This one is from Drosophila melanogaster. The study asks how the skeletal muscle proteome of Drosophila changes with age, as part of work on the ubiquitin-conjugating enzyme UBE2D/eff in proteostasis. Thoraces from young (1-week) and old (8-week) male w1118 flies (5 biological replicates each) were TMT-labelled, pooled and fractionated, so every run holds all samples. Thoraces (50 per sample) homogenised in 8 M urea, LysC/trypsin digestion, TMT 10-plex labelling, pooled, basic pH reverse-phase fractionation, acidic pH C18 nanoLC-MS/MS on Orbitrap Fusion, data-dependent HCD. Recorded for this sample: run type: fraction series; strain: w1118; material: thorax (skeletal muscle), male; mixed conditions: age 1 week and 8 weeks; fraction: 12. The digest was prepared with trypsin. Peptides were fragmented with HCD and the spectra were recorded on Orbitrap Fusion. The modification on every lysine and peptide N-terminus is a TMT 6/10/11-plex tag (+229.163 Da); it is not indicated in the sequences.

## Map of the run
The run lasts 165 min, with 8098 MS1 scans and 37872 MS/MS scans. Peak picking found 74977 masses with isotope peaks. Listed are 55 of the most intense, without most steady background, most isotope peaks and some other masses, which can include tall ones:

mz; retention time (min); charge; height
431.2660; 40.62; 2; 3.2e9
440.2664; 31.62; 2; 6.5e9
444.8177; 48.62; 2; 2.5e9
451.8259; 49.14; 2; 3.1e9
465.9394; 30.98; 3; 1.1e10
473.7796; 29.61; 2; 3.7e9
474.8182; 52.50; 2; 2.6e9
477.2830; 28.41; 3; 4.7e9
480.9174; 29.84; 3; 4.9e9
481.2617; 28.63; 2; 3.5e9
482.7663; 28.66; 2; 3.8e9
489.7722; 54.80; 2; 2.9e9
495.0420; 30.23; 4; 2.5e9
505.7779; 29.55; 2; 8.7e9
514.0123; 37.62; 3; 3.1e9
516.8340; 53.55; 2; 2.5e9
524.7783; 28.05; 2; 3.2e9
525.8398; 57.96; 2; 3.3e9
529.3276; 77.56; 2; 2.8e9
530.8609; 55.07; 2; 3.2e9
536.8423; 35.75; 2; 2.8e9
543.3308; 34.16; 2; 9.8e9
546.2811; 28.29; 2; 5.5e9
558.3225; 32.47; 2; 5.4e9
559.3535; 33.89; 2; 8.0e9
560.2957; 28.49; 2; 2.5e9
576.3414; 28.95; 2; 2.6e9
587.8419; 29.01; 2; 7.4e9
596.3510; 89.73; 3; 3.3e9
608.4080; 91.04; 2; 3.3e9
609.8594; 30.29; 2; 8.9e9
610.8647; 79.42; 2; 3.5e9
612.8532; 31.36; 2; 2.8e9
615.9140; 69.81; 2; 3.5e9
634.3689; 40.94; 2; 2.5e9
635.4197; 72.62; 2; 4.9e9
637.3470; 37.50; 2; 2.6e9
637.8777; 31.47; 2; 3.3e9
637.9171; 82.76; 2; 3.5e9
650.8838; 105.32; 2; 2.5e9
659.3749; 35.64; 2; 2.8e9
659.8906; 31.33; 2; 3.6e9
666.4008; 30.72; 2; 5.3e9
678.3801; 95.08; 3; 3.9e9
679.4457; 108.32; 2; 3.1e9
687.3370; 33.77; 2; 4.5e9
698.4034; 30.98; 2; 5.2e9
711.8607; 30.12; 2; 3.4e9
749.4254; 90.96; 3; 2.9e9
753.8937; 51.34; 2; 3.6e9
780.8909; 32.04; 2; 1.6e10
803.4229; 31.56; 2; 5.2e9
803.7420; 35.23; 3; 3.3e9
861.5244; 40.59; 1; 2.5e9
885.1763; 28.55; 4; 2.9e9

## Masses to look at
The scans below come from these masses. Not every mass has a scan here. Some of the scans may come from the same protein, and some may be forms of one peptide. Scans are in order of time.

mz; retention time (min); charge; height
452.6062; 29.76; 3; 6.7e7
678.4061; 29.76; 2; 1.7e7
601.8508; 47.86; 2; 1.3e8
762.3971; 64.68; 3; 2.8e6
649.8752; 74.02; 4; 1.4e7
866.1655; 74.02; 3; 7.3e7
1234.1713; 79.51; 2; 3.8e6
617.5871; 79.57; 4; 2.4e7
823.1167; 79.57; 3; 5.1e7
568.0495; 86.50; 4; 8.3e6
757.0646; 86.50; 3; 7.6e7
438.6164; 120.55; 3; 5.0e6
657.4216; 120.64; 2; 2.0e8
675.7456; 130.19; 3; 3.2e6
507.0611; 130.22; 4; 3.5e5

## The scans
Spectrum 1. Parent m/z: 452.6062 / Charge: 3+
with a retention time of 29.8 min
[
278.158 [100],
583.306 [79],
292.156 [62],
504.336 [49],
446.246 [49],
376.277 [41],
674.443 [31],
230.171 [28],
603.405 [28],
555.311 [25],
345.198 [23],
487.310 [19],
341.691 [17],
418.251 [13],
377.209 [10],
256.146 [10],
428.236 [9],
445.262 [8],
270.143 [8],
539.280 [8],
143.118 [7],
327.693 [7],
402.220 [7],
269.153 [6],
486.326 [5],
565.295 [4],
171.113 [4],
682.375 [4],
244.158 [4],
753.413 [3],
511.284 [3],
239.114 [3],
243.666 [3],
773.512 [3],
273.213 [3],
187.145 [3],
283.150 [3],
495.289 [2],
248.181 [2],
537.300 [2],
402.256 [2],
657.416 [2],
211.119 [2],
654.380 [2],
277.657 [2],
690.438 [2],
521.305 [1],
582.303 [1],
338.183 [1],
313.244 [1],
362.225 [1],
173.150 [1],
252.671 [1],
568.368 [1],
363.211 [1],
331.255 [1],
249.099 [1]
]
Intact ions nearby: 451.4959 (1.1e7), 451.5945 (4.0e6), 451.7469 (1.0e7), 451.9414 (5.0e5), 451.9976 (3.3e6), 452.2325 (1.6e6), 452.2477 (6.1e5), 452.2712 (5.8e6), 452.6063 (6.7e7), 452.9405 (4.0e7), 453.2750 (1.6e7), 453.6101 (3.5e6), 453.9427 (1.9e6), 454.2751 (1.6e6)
Proposed sequence: DTHVAVQK
Chance of being right: 99%
Protein: Titin (sls, Q9I7U4)
Peak identities:
* 376.277 = y1
* 504.336 = y2
* 252.671 = y2^2
* 603.405 = y3
* 674.443 = y4
* 773.512 = y5
* 345.198 = b1
* 446.246 = b2
* 583.306 = b3
* 292.156 = b3^2
* 682.375 = b4
* 341.691 = b4^2
* 753.413 = b5
* 377.209 = b5^2
* 486.326 = y2-H2O
* 487.310 = y2-NH3
* 244.158 = y2-NH3^2
* 657.416 = y4-NH3
* 428.236 = b2-H2O
* 565.295 = b3-H2O
* 283.150 = b3-H2O^2
* 418.251 = a2
* 555.311 = a3
* 654.380 = a4
* 143.118 = int VA-CO
* 171.113 = int VA
* 211.119 = int TH-CO
* 239.114 = int TH
* 338.183 = int THV
* 230.171 = cleaved tag

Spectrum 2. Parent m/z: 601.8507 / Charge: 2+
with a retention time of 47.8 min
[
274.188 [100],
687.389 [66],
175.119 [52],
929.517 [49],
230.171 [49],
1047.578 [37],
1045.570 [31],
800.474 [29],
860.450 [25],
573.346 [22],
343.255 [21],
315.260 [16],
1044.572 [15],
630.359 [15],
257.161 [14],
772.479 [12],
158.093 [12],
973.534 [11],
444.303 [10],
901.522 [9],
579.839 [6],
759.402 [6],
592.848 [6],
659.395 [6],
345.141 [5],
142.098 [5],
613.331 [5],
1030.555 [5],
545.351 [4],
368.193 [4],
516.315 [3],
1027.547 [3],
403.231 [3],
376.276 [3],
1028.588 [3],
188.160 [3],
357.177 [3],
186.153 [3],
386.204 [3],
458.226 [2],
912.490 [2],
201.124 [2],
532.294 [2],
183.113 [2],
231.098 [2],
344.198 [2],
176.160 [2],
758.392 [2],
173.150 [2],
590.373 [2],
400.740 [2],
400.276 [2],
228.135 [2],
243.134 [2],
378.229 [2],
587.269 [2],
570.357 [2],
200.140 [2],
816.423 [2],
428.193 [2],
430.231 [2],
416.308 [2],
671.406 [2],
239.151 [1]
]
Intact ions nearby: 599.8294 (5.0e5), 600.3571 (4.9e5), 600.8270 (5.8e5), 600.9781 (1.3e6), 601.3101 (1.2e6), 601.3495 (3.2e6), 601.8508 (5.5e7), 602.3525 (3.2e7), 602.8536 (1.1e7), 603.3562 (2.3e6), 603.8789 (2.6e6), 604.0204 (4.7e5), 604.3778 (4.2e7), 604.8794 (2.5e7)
Proposed sequence: LTENIEVR
Chance of being right: 99%
Protein: Titin (sls, Q9I7U4)
Peak identities:
* 175.119 = y1
* 274.188 = y2
* 403.231 = y3
* 516.315 = y4
* 630.359 = y5
* 759.402 = y6
* 860.450 = y7
* 343.255 = b1
* 444.303 = b2
* 573.346 = b3
* 687.389 = b4
* 800.474 = b5
* 929.517 = b6
* 1028.588 = b7
* 158.093 = y1-NH3
* 257.161 = y2-NH3
* 386.204 = y3-NH3
* 613.331 = y5-NH3
* 912.490 = b6-NH3
* 315.260 = a1
* 416.308 = a2
* 545.351 = a3
* 659.395 = a4
* 772.479 = a5
* 901.522 = a6
* 592.848 = precursor-H2O^2
* 200.140 = int NI-CO
* 228.135 = int NI
* 231.098 = int TE
* 243.134 = int IE
* 345.141 = int TEN
* 357.177 = int ENI
* 458.226 = int TENI
* 230.171 = cleaved tag

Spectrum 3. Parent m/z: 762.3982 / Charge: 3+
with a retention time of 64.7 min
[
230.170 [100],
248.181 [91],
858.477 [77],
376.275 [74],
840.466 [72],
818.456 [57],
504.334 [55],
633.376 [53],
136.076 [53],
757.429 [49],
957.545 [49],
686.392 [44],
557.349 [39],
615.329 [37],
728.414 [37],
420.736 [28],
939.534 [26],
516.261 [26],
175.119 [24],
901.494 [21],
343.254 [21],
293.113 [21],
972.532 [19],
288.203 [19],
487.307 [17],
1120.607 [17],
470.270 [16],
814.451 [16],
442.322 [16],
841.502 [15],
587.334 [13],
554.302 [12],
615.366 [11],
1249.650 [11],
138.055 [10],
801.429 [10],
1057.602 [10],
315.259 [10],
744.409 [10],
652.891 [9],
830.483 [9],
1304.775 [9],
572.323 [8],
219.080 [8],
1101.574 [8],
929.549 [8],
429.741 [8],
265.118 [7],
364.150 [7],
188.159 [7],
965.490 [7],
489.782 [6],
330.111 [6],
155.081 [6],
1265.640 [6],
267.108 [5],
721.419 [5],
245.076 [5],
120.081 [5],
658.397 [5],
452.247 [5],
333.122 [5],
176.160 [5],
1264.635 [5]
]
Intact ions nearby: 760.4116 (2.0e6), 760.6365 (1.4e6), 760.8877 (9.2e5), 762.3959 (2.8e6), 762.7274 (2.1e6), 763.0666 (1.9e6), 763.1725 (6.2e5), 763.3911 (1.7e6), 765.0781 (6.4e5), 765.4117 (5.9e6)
Proposed sequence: LVDEATVYEAM[Oxidation]GQEQK
Chance of being right: 99%
Protein: Titin (sls, Q9I7U4)
Peak identities:
* 376.275 = y1
* 504.334 = y2
* 633.376 = y3
* 818.456 = y5
* 965.490 = y6
* 343.254 = b1
* 442.322 = b2
* 557.349 = b3
* 686.392 = b4
* 757.429 = b5
* 858.477 = b6
* 957.545 = b7
* 1120.607 = b8
* 1249.650 = b9
* 487.307 = y2-NH3
* 615.366 = y3-H2O
* 744.409 = y4-NH3
* 801.429 = y5-NH3
* 901.494 = y6-CH4SO
* 972.532 = y7-CH4SO
* 1101.574 = y8-CH4SO
* 1264.635 = y9-CH4SO
* 840.466 = b6-H2O
* 939.534 = b7-H2O
* 315.259 = a1
* 658.397 = a4
* 830.483 = a6
* 929.549 = a7
* 219.080 = int AM[Oxidation]
* 245.076 = int DE
* 265.118 = int YE-CO
* 293.113 = int YE
* 333.122 = int M[Oxidation]GQ
* 364.150 = int YEA
* 136.076 = imm Y
* 230.170 = cleaved tag
* 1265.640 = y9-CH4SO iso1

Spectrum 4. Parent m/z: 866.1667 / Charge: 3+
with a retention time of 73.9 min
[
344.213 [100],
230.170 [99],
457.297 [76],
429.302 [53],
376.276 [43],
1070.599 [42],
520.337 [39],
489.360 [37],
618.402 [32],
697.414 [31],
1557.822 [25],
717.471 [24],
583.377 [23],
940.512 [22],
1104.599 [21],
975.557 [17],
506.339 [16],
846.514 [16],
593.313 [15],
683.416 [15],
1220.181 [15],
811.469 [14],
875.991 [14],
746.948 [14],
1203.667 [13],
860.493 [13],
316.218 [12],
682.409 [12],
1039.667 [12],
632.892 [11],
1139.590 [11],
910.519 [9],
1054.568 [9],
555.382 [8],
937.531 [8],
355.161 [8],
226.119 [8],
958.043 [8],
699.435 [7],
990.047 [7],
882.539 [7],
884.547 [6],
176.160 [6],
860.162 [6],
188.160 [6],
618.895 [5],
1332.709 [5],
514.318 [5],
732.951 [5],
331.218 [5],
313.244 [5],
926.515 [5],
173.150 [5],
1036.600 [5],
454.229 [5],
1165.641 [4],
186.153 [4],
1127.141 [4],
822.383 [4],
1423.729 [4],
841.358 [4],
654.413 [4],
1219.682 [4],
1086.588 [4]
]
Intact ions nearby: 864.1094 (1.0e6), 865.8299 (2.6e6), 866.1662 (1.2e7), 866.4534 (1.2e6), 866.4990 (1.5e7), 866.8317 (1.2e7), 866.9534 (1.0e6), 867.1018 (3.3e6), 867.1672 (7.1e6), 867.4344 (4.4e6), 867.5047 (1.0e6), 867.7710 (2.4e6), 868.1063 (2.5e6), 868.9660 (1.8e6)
Proposed sequence: NIPQKPQEVEEEVELK
Chance of being right: 99%
Protein: Titin (sls, Q9I7U4)
Peak identities:
* 376.276 = y1
* 489.360 = y2
* 618.402 = y3
* 717.471 = y4
* 846.514 = y5
* 975.557 = y6
* 1104.599 = y7
* 1203.667 = y8
* 1332.709 = y9
* 1557.822 = y11
* 958.043 = y12^2
* 1070.599 = y14^2
* 1127.141 = y15^2
* 344.213 = b1
* 457.297 = b2
* 682.409 = b4
* 1039.667 = b5
* 520.337 = b5^2
* 632.892 = b7^2
* 697.414 = b8^2
* 746.948 = b9^2
* 811.469 = b10^2
* 875.991 = b11^2
* 940.512 = b12^2
* 990.047 = b13^2
* 1054.568 = b14^2
* 1086.588 = y7-H2O
* 316.218 = a1
* 429.302 = a2
* 654.413 = a4
* 860.162 = precursor-H2O^3
* 860.493 = precursor-NH3^3
* 226.119 = int PQ
* 355.161 = int PQE
* 454.229 = int PQEV
* 583.377 = int PQK
* 937.531 = int PQKPQE
* 230.170 = cleaved tag

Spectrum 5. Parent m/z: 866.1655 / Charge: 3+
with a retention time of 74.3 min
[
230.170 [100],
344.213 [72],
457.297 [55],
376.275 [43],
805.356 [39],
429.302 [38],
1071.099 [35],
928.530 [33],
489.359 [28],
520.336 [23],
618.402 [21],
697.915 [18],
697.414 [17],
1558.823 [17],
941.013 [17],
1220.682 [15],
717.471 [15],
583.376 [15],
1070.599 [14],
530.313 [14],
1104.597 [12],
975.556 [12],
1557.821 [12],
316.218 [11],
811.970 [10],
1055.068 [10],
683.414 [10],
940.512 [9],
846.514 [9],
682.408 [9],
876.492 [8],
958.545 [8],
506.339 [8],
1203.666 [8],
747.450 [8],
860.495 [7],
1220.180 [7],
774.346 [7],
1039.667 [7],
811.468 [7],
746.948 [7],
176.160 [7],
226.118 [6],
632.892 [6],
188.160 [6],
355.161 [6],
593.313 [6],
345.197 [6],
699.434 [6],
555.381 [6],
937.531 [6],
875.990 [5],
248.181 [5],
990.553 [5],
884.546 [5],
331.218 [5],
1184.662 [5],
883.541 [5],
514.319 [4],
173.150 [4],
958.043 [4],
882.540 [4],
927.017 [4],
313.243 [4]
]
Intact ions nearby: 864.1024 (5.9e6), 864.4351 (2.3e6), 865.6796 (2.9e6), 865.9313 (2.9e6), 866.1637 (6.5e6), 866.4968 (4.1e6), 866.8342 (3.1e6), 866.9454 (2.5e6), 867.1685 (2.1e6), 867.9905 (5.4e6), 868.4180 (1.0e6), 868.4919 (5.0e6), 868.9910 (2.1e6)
The same precursor as scan 4 and at about the same time. Shared peaks include that scan's y4, y5, y6, y7, y8, y11, y12^2 and y14^2.
Proposed sequence: NIPQKPQEVEEEVELK
Chance of being right: 99%
Protein: Titin (sls, Q9I7U4)
Peak identities:
* 376.275 = y1
* 489.359 = y2
* 618.402 = y3
* 717.471 = y4
* 846.514 = y5
* 975.556 = y6
* 1104.597 = y7
* 1203.666 = y8
* 1557.821 = y11
* 958.043 = y12^2
* 1070.599 = y14^2
* 344.213 = b1
* 457.297 = b2
* 682.408 = b4
* 1039.667 = b5
* 520.336 = b5^2
* 632.892 = b7^2
* 697.414 = b8^2
* 746.948 = b9^2
* 811.468 = b10^2
* 875.990 = b11^2
* 940.512 = b12^2
* 316.218 = a1
* 429.302 = a2
* 860.495 = precursor-NH3^3
* 226.118 = int PQ
* 355.161 = int PQE
* 583.376 = int PQK
* 937.531 = int PQKPQE
* 230.170 = cleaved tag
* 697.915 = b8^2 iso1
* 747.450 = b9^2 iso1
* 811.970 = b10^2 iso1
* 876.492 = b11^2 iso1
* 941.013 = b12^2 iso1
* 958.545 = y12^2 iso1
* 1558.823 = y11 iso1

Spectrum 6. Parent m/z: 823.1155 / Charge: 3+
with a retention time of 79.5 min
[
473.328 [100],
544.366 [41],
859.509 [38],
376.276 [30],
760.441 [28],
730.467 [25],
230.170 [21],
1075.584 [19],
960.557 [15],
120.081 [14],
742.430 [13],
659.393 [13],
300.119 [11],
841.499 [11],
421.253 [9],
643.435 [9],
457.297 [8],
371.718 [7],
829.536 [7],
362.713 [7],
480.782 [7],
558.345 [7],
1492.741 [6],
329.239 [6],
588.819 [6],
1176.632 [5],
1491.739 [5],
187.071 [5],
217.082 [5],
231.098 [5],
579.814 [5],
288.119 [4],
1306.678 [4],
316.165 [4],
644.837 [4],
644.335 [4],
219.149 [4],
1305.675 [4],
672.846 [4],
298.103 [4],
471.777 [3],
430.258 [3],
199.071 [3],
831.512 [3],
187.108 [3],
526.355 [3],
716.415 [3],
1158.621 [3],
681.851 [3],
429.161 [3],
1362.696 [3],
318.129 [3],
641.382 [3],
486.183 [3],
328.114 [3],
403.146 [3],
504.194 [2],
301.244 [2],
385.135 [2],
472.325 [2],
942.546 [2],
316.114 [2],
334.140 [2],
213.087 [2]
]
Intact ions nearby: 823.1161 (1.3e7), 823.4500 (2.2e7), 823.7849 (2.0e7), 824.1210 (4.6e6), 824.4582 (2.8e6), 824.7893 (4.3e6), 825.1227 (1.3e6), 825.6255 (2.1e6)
Proposed sequence: VQTTTVTDTEGEFVSVAPK
Chance of being right: 99%
Protein: Titin (sls, Q9I7U4)
Peak identities:
* 376.276 = y1
* 473.328 = y2
* 544.366 = y3
* 643.435 = y4
* 730.467 = y5
* 829.536 = y6
* 329.239 = b1
* 457.297 = b2
* 558.345 = b3
* 659.393 = b4
* 760.441 = b5
* 859.509 = b6
* 960.557 = b7
* 1075.584 = b8
* 1176.632 = b9
* 1305.675 = b10
* 1362.696 = b11
* 1491.739 = b12
* 526.355 = y3-H2O
* 641.382 = b4-H2O
* 742.430 = b5-H2O
* 841.499 = b6-H2O
* 942.546 = b7-H2O
* 1158.621 = b9-H2O
* 301.244 = a1
* 831.512 = a6
* 187.071 = int EG
* 187.108 = int VS
* 199.071 = int TD-H2O
* 213.087 = int TE-H2O
* 217.082 = int TD
* 231.098 = int TE
* 288.119 = int TEG
* 298.103 = int EGE-H2O
* 300.119 = int TDT-H2O
* 316.114 = int EGE
* 318.129 = int TDT
* 334.140 = int GEF
* 403.146 = int DTEG
* 120.081 = imm F
* 230.170 = cleaved tag
* 1306.678 = b10 iso1
* 1492.741 = b12 iso1

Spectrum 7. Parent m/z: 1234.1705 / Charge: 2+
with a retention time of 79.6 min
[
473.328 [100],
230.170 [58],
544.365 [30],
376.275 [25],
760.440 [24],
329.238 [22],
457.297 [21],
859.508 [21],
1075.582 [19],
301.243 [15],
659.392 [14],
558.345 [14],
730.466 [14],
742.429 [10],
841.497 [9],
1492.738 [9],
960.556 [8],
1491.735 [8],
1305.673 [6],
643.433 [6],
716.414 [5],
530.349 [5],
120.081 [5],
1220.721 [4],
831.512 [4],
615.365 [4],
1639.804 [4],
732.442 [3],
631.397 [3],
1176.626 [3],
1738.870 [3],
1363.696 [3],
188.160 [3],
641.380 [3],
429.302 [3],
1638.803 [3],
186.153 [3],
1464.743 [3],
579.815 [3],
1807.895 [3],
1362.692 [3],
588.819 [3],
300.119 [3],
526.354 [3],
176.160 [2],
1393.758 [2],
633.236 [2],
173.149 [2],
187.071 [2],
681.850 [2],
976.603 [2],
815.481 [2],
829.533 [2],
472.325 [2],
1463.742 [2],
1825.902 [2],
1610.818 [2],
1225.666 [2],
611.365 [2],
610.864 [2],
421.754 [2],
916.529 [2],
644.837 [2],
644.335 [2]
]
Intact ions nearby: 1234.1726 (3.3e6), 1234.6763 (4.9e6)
The same neutral mass as scan 6, in a different charge state and at about the same time. The peaks in common include scan 6's b11, b12, y1, y2, y3, y4, y5 and y6.
Proposed sequence: VQTTTVTDTEGEFVSVAPK
Chance of being right: 99%
Protein: Titin (sls, Q9I7U4)
Peak identities:
* 376.275 = y1
* 473.328 = y2
* 544.365 = y3
* 643.433 = y4
* 730.466 = y5
* 829.533 = y6
* 976.603 = y7
* 329.238 = b1
* 457.297 = b2
* 558.345 = b3
* 659.392 = b4
* 760.440 = b5
* 859.508 = b6
* 960.556 = b7
* 1075.582 = b8
* 1176.626 = b9
* 1305.673 = b10
* 1362.692 = b11
* 1491.735 = b12
* 1638.803 = b13
* 526.354 = y3-H2O
* 641.380 = b4-H2O
* 742.429 = b5-H2O
* 841.497 = b6-H2O
* 301.243 = a1
* 429.302 = a2
* 530.349 = a3
* 631.397 = a4
* 732.442 = a5
* 831.512 = a6
* 1463.742 = a12
* 1610.818 = a13
* 1225.666 = precursor-NH3^2
* 187.071 = int EG
* 120.081 = imm F
* 230.170 = cleaved tag
* 1363.696 = b11 iso1
* 1464.743 = a12 iso1
* 1492.738 = b12 iso1
* 1639.804 = b13 iso1

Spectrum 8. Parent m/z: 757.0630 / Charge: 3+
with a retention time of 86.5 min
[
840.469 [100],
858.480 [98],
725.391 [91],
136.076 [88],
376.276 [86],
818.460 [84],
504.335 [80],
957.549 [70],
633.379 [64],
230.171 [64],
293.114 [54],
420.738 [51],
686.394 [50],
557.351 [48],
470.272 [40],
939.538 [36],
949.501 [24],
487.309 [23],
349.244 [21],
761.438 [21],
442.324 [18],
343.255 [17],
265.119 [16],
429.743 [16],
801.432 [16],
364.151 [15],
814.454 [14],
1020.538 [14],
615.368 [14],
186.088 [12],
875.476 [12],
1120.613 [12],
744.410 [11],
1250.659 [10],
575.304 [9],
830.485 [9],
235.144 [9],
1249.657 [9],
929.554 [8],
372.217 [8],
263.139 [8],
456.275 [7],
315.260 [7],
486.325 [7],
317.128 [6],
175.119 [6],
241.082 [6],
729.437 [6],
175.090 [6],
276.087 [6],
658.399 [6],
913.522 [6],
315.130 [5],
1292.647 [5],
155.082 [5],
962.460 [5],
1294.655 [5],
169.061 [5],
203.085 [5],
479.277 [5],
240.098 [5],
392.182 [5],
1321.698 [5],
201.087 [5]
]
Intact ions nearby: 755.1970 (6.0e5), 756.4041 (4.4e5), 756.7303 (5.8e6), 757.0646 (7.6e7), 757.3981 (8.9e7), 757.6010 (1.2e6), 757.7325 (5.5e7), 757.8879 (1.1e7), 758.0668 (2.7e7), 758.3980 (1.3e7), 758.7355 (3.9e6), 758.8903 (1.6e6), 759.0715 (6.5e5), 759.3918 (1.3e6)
Compared with scan 3, the neutral mass is about 16.01 Da lighter. The peaks in common include scan 3's b6, b7, b8, b9, y1, y2, y3 and y5. Moved by the same mass: that scan's y6 to 949.501.
Proposed sequence: LVDEATVYEAMGQEQK
Chance of being right: 99%
Protein: Titin (sls, Q9I7U4)
Peak identities:
* 376.276 = y1
* 504.335 = y2
* 633.379 = y3
* 761.438 = y4
* 818.460 = y5
* 949.501 = y6
* 1020.538 = y7
* 343.255 = b1
* 442.324 = b2
* 557.351 = b3
* 686.394 = b4
* 858.480 = b6
* 957.549 = b7
* 1120.613 = b8
* 1249.657 = b9
* 486.325 = y2-H2O
* 487.309 = y2-NH3
* 615.368 = y3-H2O
* 744.410 = y4-NH3
* 372.217 = y4-H2O^2
* 801.432 = y5-NH3
* 840.469 = b6-H2O
* 939.538 = b7-H2O
* 315.260 = a1
* 658.399 = a4
* 830.485 = a6
* 929.554 = a7
* 175.090 = int AM-CO
* 186.088 = int GQ
* 201.087 = int EA
* 203.085 = int AM
* 235.144 = int VY-CO
* 263.139 = int VY
* 265.119 = int YE-CO
* 293.114 = int YE
* 315.130 = int GQE
* 317.128 = int MGQ
* 364.151 = int YEA
* 392.182 = int VYE
* 136.076 = imm Y
* 230.171 = cleaved tag
* 1250.659 = b9 iso1

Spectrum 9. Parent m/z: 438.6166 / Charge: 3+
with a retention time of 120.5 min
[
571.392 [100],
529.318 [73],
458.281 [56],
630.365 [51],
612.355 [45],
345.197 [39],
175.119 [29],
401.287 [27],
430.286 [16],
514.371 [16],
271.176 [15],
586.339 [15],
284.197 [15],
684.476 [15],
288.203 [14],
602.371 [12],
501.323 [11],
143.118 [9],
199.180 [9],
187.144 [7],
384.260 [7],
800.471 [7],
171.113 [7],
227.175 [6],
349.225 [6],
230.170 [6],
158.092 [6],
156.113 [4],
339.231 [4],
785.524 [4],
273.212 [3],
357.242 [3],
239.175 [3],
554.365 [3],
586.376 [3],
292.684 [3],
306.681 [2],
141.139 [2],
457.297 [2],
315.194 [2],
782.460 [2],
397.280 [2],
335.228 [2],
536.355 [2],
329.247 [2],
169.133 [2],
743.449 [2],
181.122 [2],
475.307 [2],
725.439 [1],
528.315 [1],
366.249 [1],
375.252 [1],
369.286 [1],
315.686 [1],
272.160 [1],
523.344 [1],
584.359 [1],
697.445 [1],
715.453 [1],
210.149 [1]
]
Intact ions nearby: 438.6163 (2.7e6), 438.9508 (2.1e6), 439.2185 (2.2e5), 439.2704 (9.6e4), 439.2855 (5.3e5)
Proposed sequence: DLATIGLLLR
Chance of being right: 99%
Protein: Titin (sls, Q9I7U4)
Peak identities:
* 175.119 = y1
* 288.203 = y2
* 401.287 = y3
* 514.371 = y4
* 571.392 = y5
* 684.476 = y6
* 785.524 = y7
* 345.197 = b1
* 458.281 = b2
* 529.318 = b3
* 630.365 = b4
* 743.449 = b5
* 800.471 = b6
* 158.092 = y1-NH3
* 271.176 = y2-NH3
* 384.260 = y3-NH3
* 554.365 = y5-NH3
* 612.355 = b4-H2O
* 725.439 = b5-H2O
* 782.460 = b6-H2O
* 430.286 = a2
* 501.323 = a3
* 602.371 = a4
* 715.453 = a5
* 143.118 = int IG-CO
* 171.113 = int IG
* 199.180 = int LL-CO
* 227.175 = int LL
* 272.160 = int TIG
* 284.197 = int IGL
* 397.280 = int IGLL
* 230.170 = cleaved tag

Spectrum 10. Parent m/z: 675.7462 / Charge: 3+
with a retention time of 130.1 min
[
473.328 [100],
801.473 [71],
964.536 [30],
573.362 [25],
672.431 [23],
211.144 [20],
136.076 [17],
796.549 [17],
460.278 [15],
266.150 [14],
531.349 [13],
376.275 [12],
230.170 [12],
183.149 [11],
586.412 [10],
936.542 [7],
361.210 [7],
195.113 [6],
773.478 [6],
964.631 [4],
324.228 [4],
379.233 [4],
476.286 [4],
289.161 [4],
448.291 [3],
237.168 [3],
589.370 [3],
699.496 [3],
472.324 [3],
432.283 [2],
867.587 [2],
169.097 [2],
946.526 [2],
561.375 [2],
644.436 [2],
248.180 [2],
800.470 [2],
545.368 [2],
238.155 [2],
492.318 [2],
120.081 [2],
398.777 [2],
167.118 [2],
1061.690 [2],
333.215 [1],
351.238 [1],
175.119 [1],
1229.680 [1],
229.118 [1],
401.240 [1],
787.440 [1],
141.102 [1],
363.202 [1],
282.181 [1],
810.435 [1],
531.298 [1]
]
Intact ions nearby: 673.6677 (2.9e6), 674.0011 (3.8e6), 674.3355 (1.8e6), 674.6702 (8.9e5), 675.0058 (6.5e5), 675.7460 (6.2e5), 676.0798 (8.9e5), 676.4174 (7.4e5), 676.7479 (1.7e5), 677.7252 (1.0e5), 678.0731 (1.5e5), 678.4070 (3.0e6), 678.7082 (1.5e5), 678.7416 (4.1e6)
Proposed sequence: MVLVEYPPAPLIPK
Chance of being right: 99%
Protein: Titin (sls, Q9I7U4)
Peak identities:
* 376.275 = y1
* 473.328 = y2
* 237.168 = y2^2
* 586.412 = y3
* 699.496 = y4
* 796.549 = y5
* 398.777 = y5^2
* 867.587 = y6
* 964.631 = y7
* 1061.690 = y8
* 531.349 = y8^2
* 361.210 = b1
* 460.278 = b2
* 573.362 = b3
* 672.431 = b4
* 801.473 = b5
* 964.536 = b6
* 1229.680 = b9
* 946.526 = b6-H2O
* 333.215 = a1
* 432.283 = a2
* 545.368 = a3
* 644.436 = a4
* 773.478 = a5
* 936.542 = a6
* 141.102 = int PA-CO
* 167.118 = int PP-CO
* 169.097 = int PA
* 183.149 = int PL-CO
* 195.113 = int PP
* 211.144 = int PL
* 229.118 = int VE
* 266.150 = int PPA
* 282.181 = int APL
* 324.228 = int PLI
* 363.202 = int PPAP
* 379.233 = int PAPL
* 476.286 = int PPAPL
* 492.318 = int PAPLI
* 589.370 = int PPAPLI
* 136.076 = imm Y
* 230.170 = cleaved tag

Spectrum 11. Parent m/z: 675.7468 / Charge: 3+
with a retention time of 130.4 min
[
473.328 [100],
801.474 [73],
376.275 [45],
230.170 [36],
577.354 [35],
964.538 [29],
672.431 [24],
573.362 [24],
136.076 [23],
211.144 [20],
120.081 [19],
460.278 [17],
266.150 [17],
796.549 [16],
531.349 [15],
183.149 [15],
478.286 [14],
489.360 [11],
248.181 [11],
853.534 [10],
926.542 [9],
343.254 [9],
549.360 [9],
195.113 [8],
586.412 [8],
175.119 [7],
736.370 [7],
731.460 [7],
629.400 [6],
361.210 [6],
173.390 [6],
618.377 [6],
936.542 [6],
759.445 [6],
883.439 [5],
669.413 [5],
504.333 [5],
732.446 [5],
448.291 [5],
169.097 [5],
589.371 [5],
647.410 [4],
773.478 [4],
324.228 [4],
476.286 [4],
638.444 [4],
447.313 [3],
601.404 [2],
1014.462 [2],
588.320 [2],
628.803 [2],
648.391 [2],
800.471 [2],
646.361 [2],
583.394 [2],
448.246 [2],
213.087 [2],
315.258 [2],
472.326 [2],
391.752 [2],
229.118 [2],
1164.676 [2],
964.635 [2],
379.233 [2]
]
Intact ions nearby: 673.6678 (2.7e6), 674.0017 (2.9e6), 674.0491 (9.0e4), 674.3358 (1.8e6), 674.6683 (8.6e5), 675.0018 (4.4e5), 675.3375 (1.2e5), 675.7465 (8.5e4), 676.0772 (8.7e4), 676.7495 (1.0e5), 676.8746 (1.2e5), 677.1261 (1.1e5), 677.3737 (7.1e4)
Same precursor as scan 10 and at about the same time. The peaks in common include that scan's b5, b6, y1, y2, y3, y5, y7 and y8^2.
Proposed sequence: MVLVEYPPAPLIPK
Chance of being right: 99%
Protein: Titin (sls, Q9I7U4)
Peak identities:
* 376.275 = y1
* 473.328 = y2
* 586.412 = y3
* 796.549 = y5
* 964.635 = y7
* 531.349 = y8^2
* 361.210 = b1
* 460.278 = b2
* 573.362 = b3
* 672.431 = b4
* 801.474 = b5
* 964.538 = b6
* 773.478 = a5
* 936.542 = a6
* 169.097 = int PA
* 183.149 = int PL-CO
* 195.113 = int PP
* 211.144 = int PL
* 229.118 = int VE
* 266.150 = int PPA
* 324.228 = int PLI
* 379.233 = int PAPL
* 476.286 = int PPAPL
* 589.371 = int PPAPLI
* 136.076 = imm Y
* 230.170 = cleaved tag

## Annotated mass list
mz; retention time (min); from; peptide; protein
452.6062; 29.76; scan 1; DTHVAVQK; sls
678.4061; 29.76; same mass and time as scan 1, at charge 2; DTHVAVQK; sls
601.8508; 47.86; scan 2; LTENIEVR; sls
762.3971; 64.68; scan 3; LVDEATVYEAM[Oxidation]GQEQK; sls
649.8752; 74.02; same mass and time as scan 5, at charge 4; NIPQKPQEVEEEVELK; sls
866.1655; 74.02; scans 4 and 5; NIPQKPQEVEEEVELK; sls
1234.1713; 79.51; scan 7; VQTTTVTDTEGEFVSVAPK; sls
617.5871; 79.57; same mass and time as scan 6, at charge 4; VQTTTVTDTEGEFVSVAPK; sls
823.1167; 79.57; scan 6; VQTTTVTDTEGEFVSVAPK; sls
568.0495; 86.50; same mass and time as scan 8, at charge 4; LVDEATVYEAMGQEQK; sls
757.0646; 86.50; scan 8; LVDEATVYEAMGQEQK; sls
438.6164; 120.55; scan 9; DLATIGLLLR; sls
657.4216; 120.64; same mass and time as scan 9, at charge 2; DLATIGLLLR; sls
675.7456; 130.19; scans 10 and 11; MVLVEYPPAPLIPK; sls
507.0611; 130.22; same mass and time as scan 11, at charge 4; MVLVEYPPAPLIPK; sls

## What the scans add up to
- Scans 1, 2, 3, 4, 5, 6, 7, 8, 9, 10 and 11: 7 peptides of Titin (sls, Q9I7U4). These scans cover residues 7463-7472, 7756-7763, 8157-8175, 8791-8806, 8982-8989, 14893-14906 and 15011-15026 of its 18141 residues.